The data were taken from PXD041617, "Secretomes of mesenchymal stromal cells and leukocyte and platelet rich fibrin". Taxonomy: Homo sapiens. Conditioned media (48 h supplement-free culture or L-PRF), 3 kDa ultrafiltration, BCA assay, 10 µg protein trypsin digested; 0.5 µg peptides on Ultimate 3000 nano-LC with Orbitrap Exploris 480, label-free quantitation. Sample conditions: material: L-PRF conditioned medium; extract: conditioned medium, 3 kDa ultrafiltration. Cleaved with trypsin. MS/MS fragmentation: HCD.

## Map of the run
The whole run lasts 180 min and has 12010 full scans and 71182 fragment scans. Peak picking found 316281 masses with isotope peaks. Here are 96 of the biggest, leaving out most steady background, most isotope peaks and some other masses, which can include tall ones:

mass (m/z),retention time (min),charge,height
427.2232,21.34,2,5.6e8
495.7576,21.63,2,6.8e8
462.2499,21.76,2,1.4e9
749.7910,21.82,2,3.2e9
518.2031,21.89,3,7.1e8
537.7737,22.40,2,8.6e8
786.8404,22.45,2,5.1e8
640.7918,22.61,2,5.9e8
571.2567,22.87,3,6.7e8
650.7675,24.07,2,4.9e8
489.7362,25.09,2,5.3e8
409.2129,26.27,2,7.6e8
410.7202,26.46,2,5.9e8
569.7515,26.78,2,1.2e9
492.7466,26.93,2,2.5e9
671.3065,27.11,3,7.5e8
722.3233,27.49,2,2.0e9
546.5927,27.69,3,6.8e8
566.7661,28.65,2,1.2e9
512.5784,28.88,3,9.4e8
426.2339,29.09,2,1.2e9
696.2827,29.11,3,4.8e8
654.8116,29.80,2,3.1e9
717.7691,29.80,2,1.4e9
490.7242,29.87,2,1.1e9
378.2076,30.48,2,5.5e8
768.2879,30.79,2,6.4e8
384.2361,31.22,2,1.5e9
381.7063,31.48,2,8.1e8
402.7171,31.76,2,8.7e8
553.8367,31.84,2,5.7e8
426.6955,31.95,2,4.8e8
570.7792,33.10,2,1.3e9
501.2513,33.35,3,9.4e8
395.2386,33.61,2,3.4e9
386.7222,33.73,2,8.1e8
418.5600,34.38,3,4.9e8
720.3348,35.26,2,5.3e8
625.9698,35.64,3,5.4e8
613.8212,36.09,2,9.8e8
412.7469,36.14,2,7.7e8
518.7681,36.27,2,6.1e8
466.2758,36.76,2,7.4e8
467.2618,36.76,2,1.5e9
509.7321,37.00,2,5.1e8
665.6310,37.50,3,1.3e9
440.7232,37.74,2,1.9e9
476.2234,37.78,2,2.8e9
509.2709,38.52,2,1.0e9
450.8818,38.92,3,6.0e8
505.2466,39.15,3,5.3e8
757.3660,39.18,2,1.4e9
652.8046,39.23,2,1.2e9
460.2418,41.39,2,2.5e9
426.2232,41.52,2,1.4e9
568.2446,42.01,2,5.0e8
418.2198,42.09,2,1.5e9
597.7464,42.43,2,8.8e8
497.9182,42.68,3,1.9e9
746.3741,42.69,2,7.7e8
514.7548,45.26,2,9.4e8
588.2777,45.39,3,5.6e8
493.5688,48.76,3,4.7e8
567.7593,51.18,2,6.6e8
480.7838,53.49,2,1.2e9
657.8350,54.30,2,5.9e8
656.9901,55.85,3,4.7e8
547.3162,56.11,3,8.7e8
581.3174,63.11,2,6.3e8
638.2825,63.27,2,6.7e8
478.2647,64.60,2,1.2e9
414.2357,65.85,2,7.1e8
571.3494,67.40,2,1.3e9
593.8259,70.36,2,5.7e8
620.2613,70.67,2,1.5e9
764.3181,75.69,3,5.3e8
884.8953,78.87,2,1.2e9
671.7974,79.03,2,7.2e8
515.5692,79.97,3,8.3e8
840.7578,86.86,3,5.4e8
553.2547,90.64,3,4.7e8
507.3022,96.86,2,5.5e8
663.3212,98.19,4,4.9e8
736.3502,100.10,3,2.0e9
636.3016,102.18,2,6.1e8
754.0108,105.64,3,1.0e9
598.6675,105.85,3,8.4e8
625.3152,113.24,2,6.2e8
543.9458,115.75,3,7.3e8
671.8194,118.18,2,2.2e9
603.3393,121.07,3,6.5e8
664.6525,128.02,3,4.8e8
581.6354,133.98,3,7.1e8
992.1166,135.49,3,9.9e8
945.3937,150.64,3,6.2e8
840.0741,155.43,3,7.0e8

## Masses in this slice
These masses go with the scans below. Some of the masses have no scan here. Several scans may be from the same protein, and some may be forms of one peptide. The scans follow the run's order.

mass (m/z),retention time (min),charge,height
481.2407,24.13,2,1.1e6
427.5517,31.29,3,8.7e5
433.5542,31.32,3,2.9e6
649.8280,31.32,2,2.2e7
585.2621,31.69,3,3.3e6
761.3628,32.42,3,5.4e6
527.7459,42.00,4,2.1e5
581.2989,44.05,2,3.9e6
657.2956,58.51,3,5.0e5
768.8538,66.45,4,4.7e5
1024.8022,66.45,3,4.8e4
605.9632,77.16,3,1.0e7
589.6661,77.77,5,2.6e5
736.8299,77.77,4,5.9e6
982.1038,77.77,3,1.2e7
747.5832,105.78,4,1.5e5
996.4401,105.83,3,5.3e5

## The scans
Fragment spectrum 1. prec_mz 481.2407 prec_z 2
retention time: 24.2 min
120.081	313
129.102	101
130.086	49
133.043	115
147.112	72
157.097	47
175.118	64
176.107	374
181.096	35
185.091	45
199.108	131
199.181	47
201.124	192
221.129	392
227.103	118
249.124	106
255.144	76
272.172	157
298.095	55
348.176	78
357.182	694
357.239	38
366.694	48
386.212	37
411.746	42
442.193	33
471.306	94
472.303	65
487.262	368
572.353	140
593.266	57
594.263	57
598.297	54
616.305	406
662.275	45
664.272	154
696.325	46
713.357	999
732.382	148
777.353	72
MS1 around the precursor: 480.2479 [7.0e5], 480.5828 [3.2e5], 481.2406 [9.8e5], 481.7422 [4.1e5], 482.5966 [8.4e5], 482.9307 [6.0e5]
Top hit: FTPETNPR
How sure: near certain
Lower-ranked matches: none close
Ion assignments:
120.081	313 [Imm-F]
129.102	101 [none]
130.086	49 [none]
133.043	115 [none]
147.112	72 [none]
157.097	47 [none]
175.118	64 [y1]
176.107	374 [none]
181.096	35 [int(TP-H2O)]
185.091	45 [none]
199.108	131 [int(TP)]
199.181	47 [none]
201.124	192 [none]
221.129	392 [a2]
227.103	118 [int(PE)]
249.124	106 [b2]
255.144	76 [y2-NH3]
272.172	157 [y2]
298.095	55 [none]
348.176	78 [y6-H2O++]
357.182	694 [y6++]
357.239	38 [none]
366.694	48 [none]
386.212	37 [y3]
411.746	42 [none]
442.193	33 [int(PETN)]
471.306	94 [none]
472.303	65 [none]
487.262	368 [y4]
572.353	140 [none]
593.266	57 [none]
594.263	57 [none]
598.297	54 [y5-H2O]
616.305	406 [y5]
662.275	45 [none]
664.272	154 [none]
696.325	46 [y6-NH3]
713.357	999 [y6]
732.382	148 [none]
777.353	72 [none]

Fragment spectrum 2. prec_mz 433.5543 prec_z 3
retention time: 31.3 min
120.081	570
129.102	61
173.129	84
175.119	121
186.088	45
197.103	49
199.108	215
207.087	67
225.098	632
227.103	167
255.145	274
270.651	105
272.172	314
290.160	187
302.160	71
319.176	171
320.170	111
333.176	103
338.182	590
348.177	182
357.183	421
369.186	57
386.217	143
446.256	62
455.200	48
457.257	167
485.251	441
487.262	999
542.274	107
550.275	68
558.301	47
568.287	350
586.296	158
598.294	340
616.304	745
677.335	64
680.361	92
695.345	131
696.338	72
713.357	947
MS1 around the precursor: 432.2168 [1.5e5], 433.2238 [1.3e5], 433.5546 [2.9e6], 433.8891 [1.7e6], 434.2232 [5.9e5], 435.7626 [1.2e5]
Against scan 1, this peptide measures about 337.17 Da heavier. The peaks in common include scan 1's y1, y2, y3, y4, y5, y6 and y6++. Moved by the same mass: that scan's b2 to 586.296 (b5 here).
Top hit: HSIFTPETNPR
How sure: near certain
Lower-ranked matches: none close
Ion assignments:
120.081	570 [Imm-F]
129.102	61 [none]
173.129	84 [none]
175.119	121 [y1]
186.088	45 [none]
197.103	49 [a2]
199.108	215 [int(TP)]
207.087	67 [b2-H2O]
225.098	632 [b2]
227.103	167 [int(PE)]
255.145	274 [y2-NH3]
270.651	105 [none]
272.172	314 [y2]
290.160	187 [none]
302.160	71 [none]
319.176	171 [none]
320.170	111 [b3-H2O]
333.176	103 [b6-H2O++]
338.182	590 [b3]
348.177	182 [y6-H2O++]
357.183	421 [y6++]
369.186	57 [y3-NH3]
386.217	143 [y3]
446.256	62 [none]
455.200	48 [none]
457.257	167 [a4]
485.251	441 [b4]
487.262	999 [y4]
542.274	107 [none]
550.275	68 [none]
558.301	47 [a5]
568.287	350 [b5-H2O]
586.296	158 [b5]
598.294	340 [y5-H2O]
616.304	745 [y5]
677.335	64 [none]
680.361	92 [none]
695.345	131 [y6-H2O]
696.338	72 [y6-NH3]
713.357	947 [y6]

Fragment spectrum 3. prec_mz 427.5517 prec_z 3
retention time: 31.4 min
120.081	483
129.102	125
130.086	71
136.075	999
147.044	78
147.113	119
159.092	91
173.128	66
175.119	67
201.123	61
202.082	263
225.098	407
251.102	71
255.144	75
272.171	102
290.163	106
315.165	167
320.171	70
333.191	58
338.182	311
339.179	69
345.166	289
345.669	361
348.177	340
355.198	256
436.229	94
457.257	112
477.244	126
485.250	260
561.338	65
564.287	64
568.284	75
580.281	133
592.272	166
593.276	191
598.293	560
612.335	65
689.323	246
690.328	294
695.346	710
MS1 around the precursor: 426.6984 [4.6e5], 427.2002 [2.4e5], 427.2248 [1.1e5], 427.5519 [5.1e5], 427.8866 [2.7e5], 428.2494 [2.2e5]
Against scan 2, the neutral mass is about 18.01 Da lighter. Shared peaks include that scan's b2, b3, b4, y1 and y2. Shifted by that mass, divided by the ion's charge: scan 2's y5 to 598.293, y6 to 695.346, y6++ to 348.177.
Top hit: HSIFTPET(-h2o)NPR
How sure: likely
Lower-ranked matches: HSIFTPE(-h2o)TNPR, long shot
Ion assignments (first sequence):
120.081	483 [Imm-F]
129.102	125 [none]
130.086	71 [none]
136.075	999 [none]
147.044	78 [none]
147.113	119 [none]
159.092	91 [none]
173.128	66 [int(SI-CO)]
175.119	67 [y1]
201.123	61 [int(SI)]
202.082	263 [none]
225.098	407 [b2]
251.102	71 [none]
255.144	75 [y2-NH3]
272.171	102 [y2]
290.163	106 [none]
315.165	167 [none]
320.171	70 [b3-H2O]
333.191	58 [none]
338.182	311 [b3]
339.179	69 [none]
345.166	289 [none]
345.669	361 [none]
348.177	340 [y6++]
355.198	256 [none]
436.229	94 [none]
457.257	112 [a4]
477.244	126 [none]
485.250	260 [b4]
561.338	65 [none]
564.287	64 [none]
568.284	75 [b5-H2O]
580.281	133 [y5-H2O]
592.272	166 [none]
593.276	191 [none]
598.293	560 [y5]
612.335	65 [none]
689.323	246 [none]
690.328	294 [none]
695.346	710 [y6]

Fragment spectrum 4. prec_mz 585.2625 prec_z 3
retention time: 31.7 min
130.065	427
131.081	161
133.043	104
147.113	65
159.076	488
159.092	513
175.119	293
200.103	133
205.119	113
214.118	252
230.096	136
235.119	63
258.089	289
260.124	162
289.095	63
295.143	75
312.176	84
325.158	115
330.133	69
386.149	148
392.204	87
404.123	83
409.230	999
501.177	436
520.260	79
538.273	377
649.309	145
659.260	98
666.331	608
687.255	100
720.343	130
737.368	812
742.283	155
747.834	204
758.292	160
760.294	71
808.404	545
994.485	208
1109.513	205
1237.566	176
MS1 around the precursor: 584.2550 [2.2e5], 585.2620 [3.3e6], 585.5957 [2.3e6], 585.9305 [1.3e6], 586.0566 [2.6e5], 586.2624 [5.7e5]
Top hit: TGTPC(cam)QDWAAQEPHR
How sure: near certain
Lower-ranked matches: none close
Ion assignments:
130.065	427 [none]
131.081	161 [a2]
133.043	104 [Imm-C(cam)]
147.113	65 [none]
159.076	488 [b2]
159.092	513 [Imm-W]
175.119	293 [y1]
200.103	133 [int(AQ)]
205.119	113 [y3++]
214.118	252 [none]
230.096	136 [int(PC(cam)-CO)]
235.119	63 [int(PH)]
258.089	289 [int(PC(cam))]
260.124	162 [b3]
289.095	63 [int(C(cam)Q)]
295.143	75 [none]
312.176	84 [y2]
325.158	115 [y5-NH3++]
330.133	69 [none]
386.149	148 [int(PC(cam)Q)]
392.204	87 [y3-NH3]
404.123	83 [int(C(cam)QD)]
409.230	999 [y3]
501.177	436 [int(PC(cam)QD)]
520.260	79 [y4-H2O]
538.273	377 [y4]
649.309	145 [y5-NH3]
659.260	98 [none]
666.331	608 [y5]
687.255	100 [int(PC(cam)QDW)]
720.343	130 [y6-NH3]
737.368	812 [y6]
742.283	155 [b7-H2O]
747.834	204 [y12++]
758.292	160 [int(PC(cam)QDWA)]
760.294	71 [b7]
808.404	545 [y7]
994.485	208 [y8]
1109.513	205 [y9]
1237.566	176 [y10]

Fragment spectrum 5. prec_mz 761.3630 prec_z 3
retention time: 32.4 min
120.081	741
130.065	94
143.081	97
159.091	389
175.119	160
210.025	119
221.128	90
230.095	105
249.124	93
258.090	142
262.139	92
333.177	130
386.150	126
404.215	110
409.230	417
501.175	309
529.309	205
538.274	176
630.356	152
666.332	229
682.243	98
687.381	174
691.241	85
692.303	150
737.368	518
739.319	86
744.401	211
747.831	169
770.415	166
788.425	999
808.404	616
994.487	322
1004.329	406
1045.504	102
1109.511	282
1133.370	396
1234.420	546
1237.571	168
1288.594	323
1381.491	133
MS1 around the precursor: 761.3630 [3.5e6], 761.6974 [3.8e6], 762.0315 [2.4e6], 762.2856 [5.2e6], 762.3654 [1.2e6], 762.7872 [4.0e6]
Against scan 4, this peptide measures about 528.30 Da heavier. The peaks in common include that scan's y4, y5, y6, y7, y8, y9, y10 and y12++. Moved by the same mass: that scan's b2 to 687.381 (b7 here), b3 to 788.425 (b8 here), b7 to 1288.594 (b12 here).
Top hit: RATTVTGTPC(cam)QDWAAQEPHR
How sure: near certain
Lower-ranked matches: none close
Ion assignments:
120.081	741 [none]
130.065	94 [none]
143.081	97 [int(AA)]
159.091	389 [Imm-W]
175.119	160 [y1]
210.025	119 [none]
221.128	90 [none]
230.095	105 [int(PC(cam)-CO)]
249.124	93 [none]
258.090	142 [int(PC(cam))]
262.139	92 [none]
333.177	130 [none]
386.150	126 [int(PC(cam)Q)]
404.215	110 [none]
409.230	417 [y3]
501.175	309 [int(PC(cam)QD)]
529.309	205 [b5]
538.274	176 [y4]
630.356	152 [b6]
666.332	229 [y5]
682.243	98 [none]
687.381	174 [b7]
691.241	85 [none]
692.303	150 [none]
737.368	518 [y6]
739.319	86 [y12-NH3++]
744.401	211 [none]
747.831	169 [y12++]
770.415	166 [b8-H2O]
788.425	999 [b8]
808.404	616 [y7]
994.487	322 [y8]
1004.329	406 [none]
1045.504	102 [b10]
1109.511	282 [y9]
1133.370	396 [none]
1234.420	546 [none]
1237.571	168 [y10]
1288.594	323 [b12]
1381.491	133 [none]

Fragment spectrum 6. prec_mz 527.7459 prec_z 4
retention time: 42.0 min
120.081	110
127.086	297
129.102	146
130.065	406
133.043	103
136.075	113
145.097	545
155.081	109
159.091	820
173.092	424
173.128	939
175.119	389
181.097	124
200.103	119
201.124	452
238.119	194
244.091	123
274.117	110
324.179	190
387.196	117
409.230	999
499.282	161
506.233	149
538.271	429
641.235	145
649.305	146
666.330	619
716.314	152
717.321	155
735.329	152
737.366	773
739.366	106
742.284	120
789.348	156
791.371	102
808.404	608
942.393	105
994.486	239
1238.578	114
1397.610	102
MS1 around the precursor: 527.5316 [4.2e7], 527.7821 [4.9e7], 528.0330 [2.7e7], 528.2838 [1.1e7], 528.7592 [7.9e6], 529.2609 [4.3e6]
Top hit: ATT(-h2o)VTGTPC(cam)QDWAAQEPHR
How sure: toss-up
Lower-ranked matches: ATTVTGT(-h2o)PC(cam)QDWAAQEPHR, long shot; ATTVTGTPC(cam)QD(-h2o)WAAQEPHR, long shot; AT(-h2o)TVTGTPC(cam)QDWAAQEPHR, long shot
Ion assignments (first sequence):
120.081	110 [none]
127.086	297 [none]
129.102	146 [none]
130.065	406 [none]
133.043	103 [Imm-C(cam)]
136.075	113 [none]
145.097	545 [a2]
155.081	109 [b2-H2O]
159.091	820 [Imm-W]
173.092	424 [b2]
173.128	939 [int(VT-CO)]
175.119	389 [y1]
181.097	124 [none]
200.103	119 [int(AQ)]
201.124	452 [int(VT)]
238.119	194 [b3-H2O]
244.091	123 [int(QD)]
274.117	110 [none]
324.179	190 [none]
387.196	117 [none]
409.230	999 [y3]
499.282	161 [none]
506.233	149 [none]
538.271	429 [y4]
641.235	145 [none]
649.305	146 [y5-NH3]
666.330	619 [y5]
716.314	152 [none]
717.321	155 [none]
735.329	152 [none]
737.366	773 [y6]
739.366	106 [none]
742.284	120 [none]
789.348	156 [y13-H2O++]
791.371	102 [y7-NH3]
808.404	608 [y7]
942.393	105 [none]
994.486	239 [y8]
1238.578	114 [none]
1397.610	102 [y11]

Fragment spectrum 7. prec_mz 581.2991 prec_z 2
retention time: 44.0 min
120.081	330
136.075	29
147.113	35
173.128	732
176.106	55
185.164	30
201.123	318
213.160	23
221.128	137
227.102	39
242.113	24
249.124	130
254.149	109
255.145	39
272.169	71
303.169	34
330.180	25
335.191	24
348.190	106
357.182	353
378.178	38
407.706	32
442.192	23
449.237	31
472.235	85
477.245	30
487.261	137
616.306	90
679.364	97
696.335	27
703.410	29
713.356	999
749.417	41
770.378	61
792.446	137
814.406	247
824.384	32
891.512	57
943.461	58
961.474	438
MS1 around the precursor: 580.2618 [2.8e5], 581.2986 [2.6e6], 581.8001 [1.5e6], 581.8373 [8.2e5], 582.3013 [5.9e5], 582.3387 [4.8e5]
Against scan 2, this peptide measures about 137.06 Da lighter. Recurring here: that scan's y2, y4, y5, y6 and y6++. Shifted by that mass: scan 2's b3 to 201.123 (b2 here), b4 to 348.190 (b3 here), b5 to 449.237 (b4 here).
Top hit: SIFTPETNPR
How sure: near certain
Lower-ranked matches: none close
Ion assignments:
120.081	330 [Imm-F]
136.075	29 [none]
147.113	35 [none]
173.128	732 [a2]
176.106	55 [none]
185.164	30 [none]
201.123	318 [b2]
213.160	23 [none]
221.128	137 [int(FT-CO)]
227.102	39 [int(PE)]
242.113	24 [none]
249.124	130 [int(FT)]
254.149	109 [none]
255.145	39 [y2-NH3]
272.169	71 [y2]
303.169	34 [none]
330.180	25 [b3-H2O]
335.191	24 [none]
348.190	106 [b3]
357.182	353 [y6++]
378.178	38 [none]
407.706	32 [y7++]
442.192	23 [int(PETN)]
449.237	31 [b4]
472.235	85 [y8-H2O++]
477.245	30 [none]
487.261	137 [y4]
616.306	90 [y5]
679.364	97 [none]
696.335	27 [y6-NH3]
703.410	29 [none]
713.356	999 [y6]
749.417	41 [none]
770.378	61 [none]
792.446	137 [none]
814.406	247 [y7]
824.384	32 [none]
891.512	57 [none]
943.461	58 [y8-H2O]
961.474	438 [y8]

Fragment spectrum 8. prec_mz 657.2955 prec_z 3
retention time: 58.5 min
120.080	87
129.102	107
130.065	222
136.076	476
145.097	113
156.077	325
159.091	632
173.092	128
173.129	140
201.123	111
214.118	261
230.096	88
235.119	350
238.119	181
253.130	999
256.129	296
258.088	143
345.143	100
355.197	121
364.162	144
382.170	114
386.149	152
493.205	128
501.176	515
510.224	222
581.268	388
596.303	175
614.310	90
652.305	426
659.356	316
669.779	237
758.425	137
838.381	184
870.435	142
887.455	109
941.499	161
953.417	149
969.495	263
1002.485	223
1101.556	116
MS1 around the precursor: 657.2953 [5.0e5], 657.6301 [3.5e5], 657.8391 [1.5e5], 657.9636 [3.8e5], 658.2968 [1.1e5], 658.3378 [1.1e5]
Top hit: ATTVTGTPC(cam)QDWAAQEPH
How sure: near certain
Lower-ranked matches: none close
Ion assignments:
120.080	87 [none]
129.102	107 [none]
130.065	222 [none]
136.076	476 [none]
145.097	113 [a2]
156.077	325 [y1]
159.091	632 [Imm-W]
173.092	128 [b2]
173.129	140 [int(TV-CO)]
201.123	111 [int(TV)]
214.118	261 [none]
230.096	88 [int(PC(cam)-CO)]
235.119	350 [y2-H2O]
238.119	181 [none]
253.130	999 [y2]
256.129	296 [b3-H2O]
258.088	143 [int(PC(cam))]
345.143	100 [none]
355.197	121 [b4-H2O]
364.162	144 [y3-H2O]
382.170	114 [y3]
386.149	152 [int(PC(cam)Q)]
493.205	128 [y4-NH3]
501.176	515 [int(PC(cam)QD)]
510.224	222 [y4]
581.268	388 [y5]
596.303	175 [none]
614.310	90 [b7-H2O]
652.305	426 [y6]
659.356	316 [none]
669.779	237 [y11++]
758.425	137 [none]
838.381	184 [y7]
870.435	142 [none]
887.455	109 [none]
941.499	161 [none]
953.417	149 [y8]
969.495	263 [none]
1002.485	223 [none]
1101.556	116 [none]

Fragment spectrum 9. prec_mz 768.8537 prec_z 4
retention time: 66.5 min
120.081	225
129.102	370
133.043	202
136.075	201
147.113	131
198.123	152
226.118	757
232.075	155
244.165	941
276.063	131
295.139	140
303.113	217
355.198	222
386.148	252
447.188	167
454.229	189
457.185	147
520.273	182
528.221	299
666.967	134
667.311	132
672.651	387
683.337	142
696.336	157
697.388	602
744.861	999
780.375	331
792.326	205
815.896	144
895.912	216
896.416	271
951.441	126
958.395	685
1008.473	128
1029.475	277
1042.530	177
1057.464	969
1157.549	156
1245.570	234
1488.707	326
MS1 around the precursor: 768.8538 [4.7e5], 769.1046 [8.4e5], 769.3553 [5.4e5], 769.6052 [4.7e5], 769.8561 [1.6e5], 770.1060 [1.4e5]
Top hit: KLYDYC(cam)DVPQC(cam)AAPSFDC(cam)GKPQVEPK
How sure: near certain
Lower-ranked matches: none close
Ion assignments:
120.081	225 [Imm-F]
129.102	370 [y1-H2O]
133.043	202 [Imm-C(cam)]
136.075	201 [Imm-Y]
147.113	131 [y1]
198.123	152 [int(PQ-CO)]
226.118	757 [int(PQ)]
232.075	155 [int(C(cam)A)]
244.165	941 [y2]
276.063	131 [int(C(cam)D)]
295.139	140 [none]
303.113	217 [int(C(cam)AA)]
355.198	222 [y3-H2O]
386.148	252 [int(PQC(cam))]
447.188	167 [int(PSFD)]
454.229	189 [int(PQVE)]
457.185	147 [int(PQC(cam)A)]
520.273	182 [b4]
528.221	299 [int(PQC(cam)AA)]
666.967	134 [none]
667.311	132 [none]
672.651	387 [y18+++]
683.337	142 [b5]
696.336	157 [y12++]
697.388	602 [y6]
744.861	999 [y13++]
780.375	331 [y14++]
792.326	205 [none]
815.896	144 [y15++]
895.912	216 [y16++]
896.416	271 [y16++ M+1]
951.441	126 [y17-NH3++]
958.395	685 [b7]
1008.473	128 [y18++]
1029.475	277 [a8]
1042.530	177 [y9]
1057.464	969 [b8]
1157.549	156 [y10]
1245.570	234 [none]
1488.707	326 [y13]

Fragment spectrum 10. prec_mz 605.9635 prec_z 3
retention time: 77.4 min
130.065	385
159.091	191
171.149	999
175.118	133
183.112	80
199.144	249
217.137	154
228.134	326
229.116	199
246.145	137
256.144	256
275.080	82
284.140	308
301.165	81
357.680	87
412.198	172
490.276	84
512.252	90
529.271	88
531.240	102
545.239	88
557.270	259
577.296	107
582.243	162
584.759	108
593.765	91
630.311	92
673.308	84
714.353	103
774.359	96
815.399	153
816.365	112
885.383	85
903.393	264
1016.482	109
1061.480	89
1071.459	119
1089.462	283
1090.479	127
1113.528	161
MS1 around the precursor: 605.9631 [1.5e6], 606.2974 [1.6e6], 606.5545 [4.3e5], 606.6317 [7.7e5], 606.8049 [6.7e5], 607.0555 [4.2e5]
Top hit: VVGGC(cam)VAHPHSWPWQV
How sure: toss-up
Lower-ranked matches: none close
Ion assignments:
130.065	385 [none]
159.091	191 [Imm-W]
171.149	999 [a2]
175.118	133 [none]
183.112	80 [none]
199.144	249 [b2]
217.137	154 [none]
228.134	326 [y2-H2O]
229.116	199 [y2-NH3]
246.145	137 [y2]
256.144	256 [none]
275.080	82 [int(GGC(cam))]
284.140	308 [none]
301.165	81 [none]
357.680	87 [none]
412.198	172 [int(PWQ)]
490.276	84 [none]
512.252	90 [y4-NH3]
529.271	88 [y4]
531.240	102 [none]
545.239	88 [none]
557.270	259 [none]
577.296	107 [none]
582.243	162 [none]
584.759	108 [none]
593.765	91 [none]
630.311	92 [none]
673.308	84 [none]
714.353	103 [none]
774.359	96 [none]
815.399	153 [none]
816.365	112 [none]
885.383	85 [none]
903.393	264 [none]
1016.482	109 [none]
1061.480	89 [none]
1071.459	119 [none]
1089.462	283 [none]
1090.479	127 [none]
1113.528	161 [none]

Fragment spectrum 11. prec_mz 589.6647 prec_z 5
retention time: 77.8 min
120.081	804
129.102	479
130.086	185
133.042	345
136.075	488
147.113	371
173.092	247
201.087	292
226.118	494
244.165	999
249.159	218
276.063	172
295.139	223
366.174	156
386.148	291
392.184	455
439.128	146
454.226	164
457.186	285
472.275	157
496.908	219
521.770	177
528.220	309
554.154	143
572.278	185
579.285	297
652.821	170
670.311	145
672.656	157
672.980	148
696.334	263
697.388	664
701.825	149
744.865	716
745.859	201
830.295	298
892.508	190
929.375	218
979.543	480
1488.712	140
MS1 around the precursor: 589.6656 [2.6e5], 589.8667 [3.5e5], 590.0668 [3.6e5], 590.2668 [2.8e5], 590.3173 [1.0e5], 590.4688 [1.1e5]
Relative to scan 9, this peptide measures about 128.10 Da lighter. The peaks in common include scan 9's y1, y2, y6, y12++, y13, y13++ and y18+++. Moved by the same mass: scan 9's b4 to 392.184 (b3 here), b7 to 830.295 (b6 here), b8 to 929.375 (b7 here).
Top hit: LYDYC(cam)DVPQC(cam)AAPSFDC(cam)GKPQVEPK
How sure: near certain
Lower-ranked matches: none close
Ion assignments:
120.081	804 [Imm-F]
129.102	479 [y1-H2O]
130.086	185 [y1-NH3]
133.042	345 [Imm-C(cam)]
136.075	488 [Imm-Y]
147.113	371 [y1]
173.092	247 [none]
201.087	292 [none]
226.118	494 [int(PQ)]
244.165	999 [y2]
249.159	218 [a2]
276.063	172 [int(C(cam)D)]
295.139	223 [none]
366.174	156 [none]
386.148	291 [int(PQC(cam))]
392.184	455 [b3]
439.128	146 [int(DYC(cam))]
454.226	164 [int(PQVE)]
457.186	285 [int(PQC(cam)A)]
472.275	157 [y4]
496.908	219 [y13+++]
521.770	177 [y9++]
528.220	309 [int(PQC(cam)AA)]
554.154	143 [int(DYC(cam)D)]
572.278	185 [none]
579.285	297 [y10++]
652.821	170 [y11++]
670.311	145 [none]
672.656	157 [y18+++]
672.980	148 [none]
696.334	263 [y12++]
697.388	664 [y6]
701.825	149 [none]
744.865	716 [y13++]
745.859	201 [none]
830.295	298 [b6]
892.508	190 [none]
929.375	218 [b7]
979.543	480 [none]
1488.712	140 [y13]

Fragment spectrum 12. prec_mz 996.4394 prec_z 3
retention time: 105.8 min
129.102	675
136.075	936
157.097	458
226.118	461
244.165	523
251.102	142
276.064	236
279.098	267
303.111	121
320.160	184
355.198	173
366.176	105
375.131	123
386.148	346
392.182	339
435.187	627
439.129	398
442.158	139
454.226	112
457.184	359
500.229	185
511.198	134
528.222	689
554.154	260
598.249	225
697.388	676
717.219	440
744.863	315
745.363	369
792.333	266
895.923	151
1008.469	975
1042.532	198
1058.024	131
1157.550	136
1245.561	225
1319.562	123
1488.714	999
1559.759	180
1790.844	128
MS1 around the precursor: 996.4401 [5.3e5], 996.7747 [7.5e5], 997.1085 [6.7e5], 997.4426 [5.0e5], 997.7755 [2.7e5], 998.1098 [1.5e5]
Relative to scan 11, this peptide measures about 43.01 Da heavier. The peaks in common include that scan's y2, y6, y13 and y13++. Moved by the same mass: scan 11's b3 to 435.187.
Top hit: (carb)-LYDYC(cam)DVPQC(cam)AAPSFDC(cam)GKPQVEPK
How sure: very likely
Lower-ranked matches: none close
Ion assignments:
129.102	675 [a1]
136.075	936 [Imm-Y]
157.097	458 [b1]
226.118	461 [int(PQ)]
244.165	523 [y2]
251.102	142 [int(YD-CO)]
276.064	236 [int(C(cam)D)]
279.098	267 [int(YD)]
303.111	121 [int(C(cam)AA)]
320.160	184 [b2]
355.198	173 [y3-H2O]
366.176	105 [none]
375.131	123 [int(C(cam)DV)]
386.148	346 [int(PQC(cam))]
392.182	339 [none]
435.187	627 [b3]
439.129	398 [int(DYC(cam))]
442.158	139 [int(YDY)]
454.226	112 [int(PQVE)]
457.184	359 [int(PQC(cam)A)]
500.229	185 [none]
511.198	134 [none]
528.222	689 [int(PQC(cam)AA)]
554.154	260 [int(DYC(cam)D)]
598.249	225 [b4]
697.388	676 [y6]
717.219	440 [none]
744.863	315 [y13++]
745.363	369 [y13++ M+1]
792.333	266 [none]
895.923	151 [y16++]
1008.469	975 [y18++]
1042.532	198 [y9]
1058.024	131 [none]
1157.550	136 [y10]
1245.561	225 [none]
1319.562	123 [none]
1488.714	999 [y13]
1559.759	180 [y14]
1790.844	128 [none]

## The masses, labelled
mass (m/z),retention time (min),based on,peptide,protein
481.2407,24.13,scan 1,FTPETNPR,PLG
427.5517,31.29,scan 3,HSIFTPET(-h2o)NPR (site uncertain),PLG
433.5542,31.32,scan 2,HSIFTPETNPR,PLG
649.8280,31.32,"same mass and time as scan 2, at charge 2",HSIFTPETNPR,PLG
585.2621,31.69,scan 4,TGTPC(cam)QDWAAQEPHR,PLG
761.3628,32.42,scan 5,RATTVTGTPC(cam)QDWAAQEPHR,PLG
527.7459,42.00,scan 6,ATT(-h2o)VTGTPC(cam)QDWAAQEPHR (site uncertain),PLG
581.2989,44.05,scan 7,SIFTPETNPR,PLG
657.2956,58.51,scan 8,ATTVTGTPC(cam)QDWAAQEPH,PLG
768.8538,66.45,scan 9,KLYDYC(cam)DVPQC(cam)AAPSFDC(cam)GKPQVEPK,PLG
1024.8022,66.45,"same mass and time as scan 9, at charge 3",KLYDYC(cam)DVPQC(cam)AAPSFDC(cam)GKPQVEPK,PLG
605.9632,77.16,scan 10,VVGGC(cam)VAHPHSWPWQV (uncertain),"PLG, if the peptide is right"
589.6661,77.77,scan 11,LYDYC(cam)DVPQC(cam)AAPSFDC(cam)GKPQVEPK,PLG
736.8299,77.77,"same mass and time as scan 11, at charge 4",LYDYC(cam)DVPQC(cam)AAPSFDC(cam)GKPQVEPK,PLG
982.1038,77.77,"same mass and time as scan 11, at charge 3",LYDYC(cam)DVPQC(cam)AAPSFDC(cam)GKPQVEPK,PLG
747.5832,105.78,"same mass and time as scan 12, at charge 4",(carb)-LYDYC(cam)DVPQC(cam)AAPSFDC(cam)GKPQVEPK,PLG
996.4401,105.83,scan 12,(carb)-LYDYC(cam)DVPQC(cam)AAPSFDC(cam)GKPQVEPK,PLG

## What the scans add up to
- Scans 1, 2, 3, 4, 5, 6, 7, 8, 9, 11 and 12: 9 peptides of Plasminogen (PLG, P00747). These scans cover residues 493-523 and 550-575 of its 810 residues. Scan 10 may belong here too.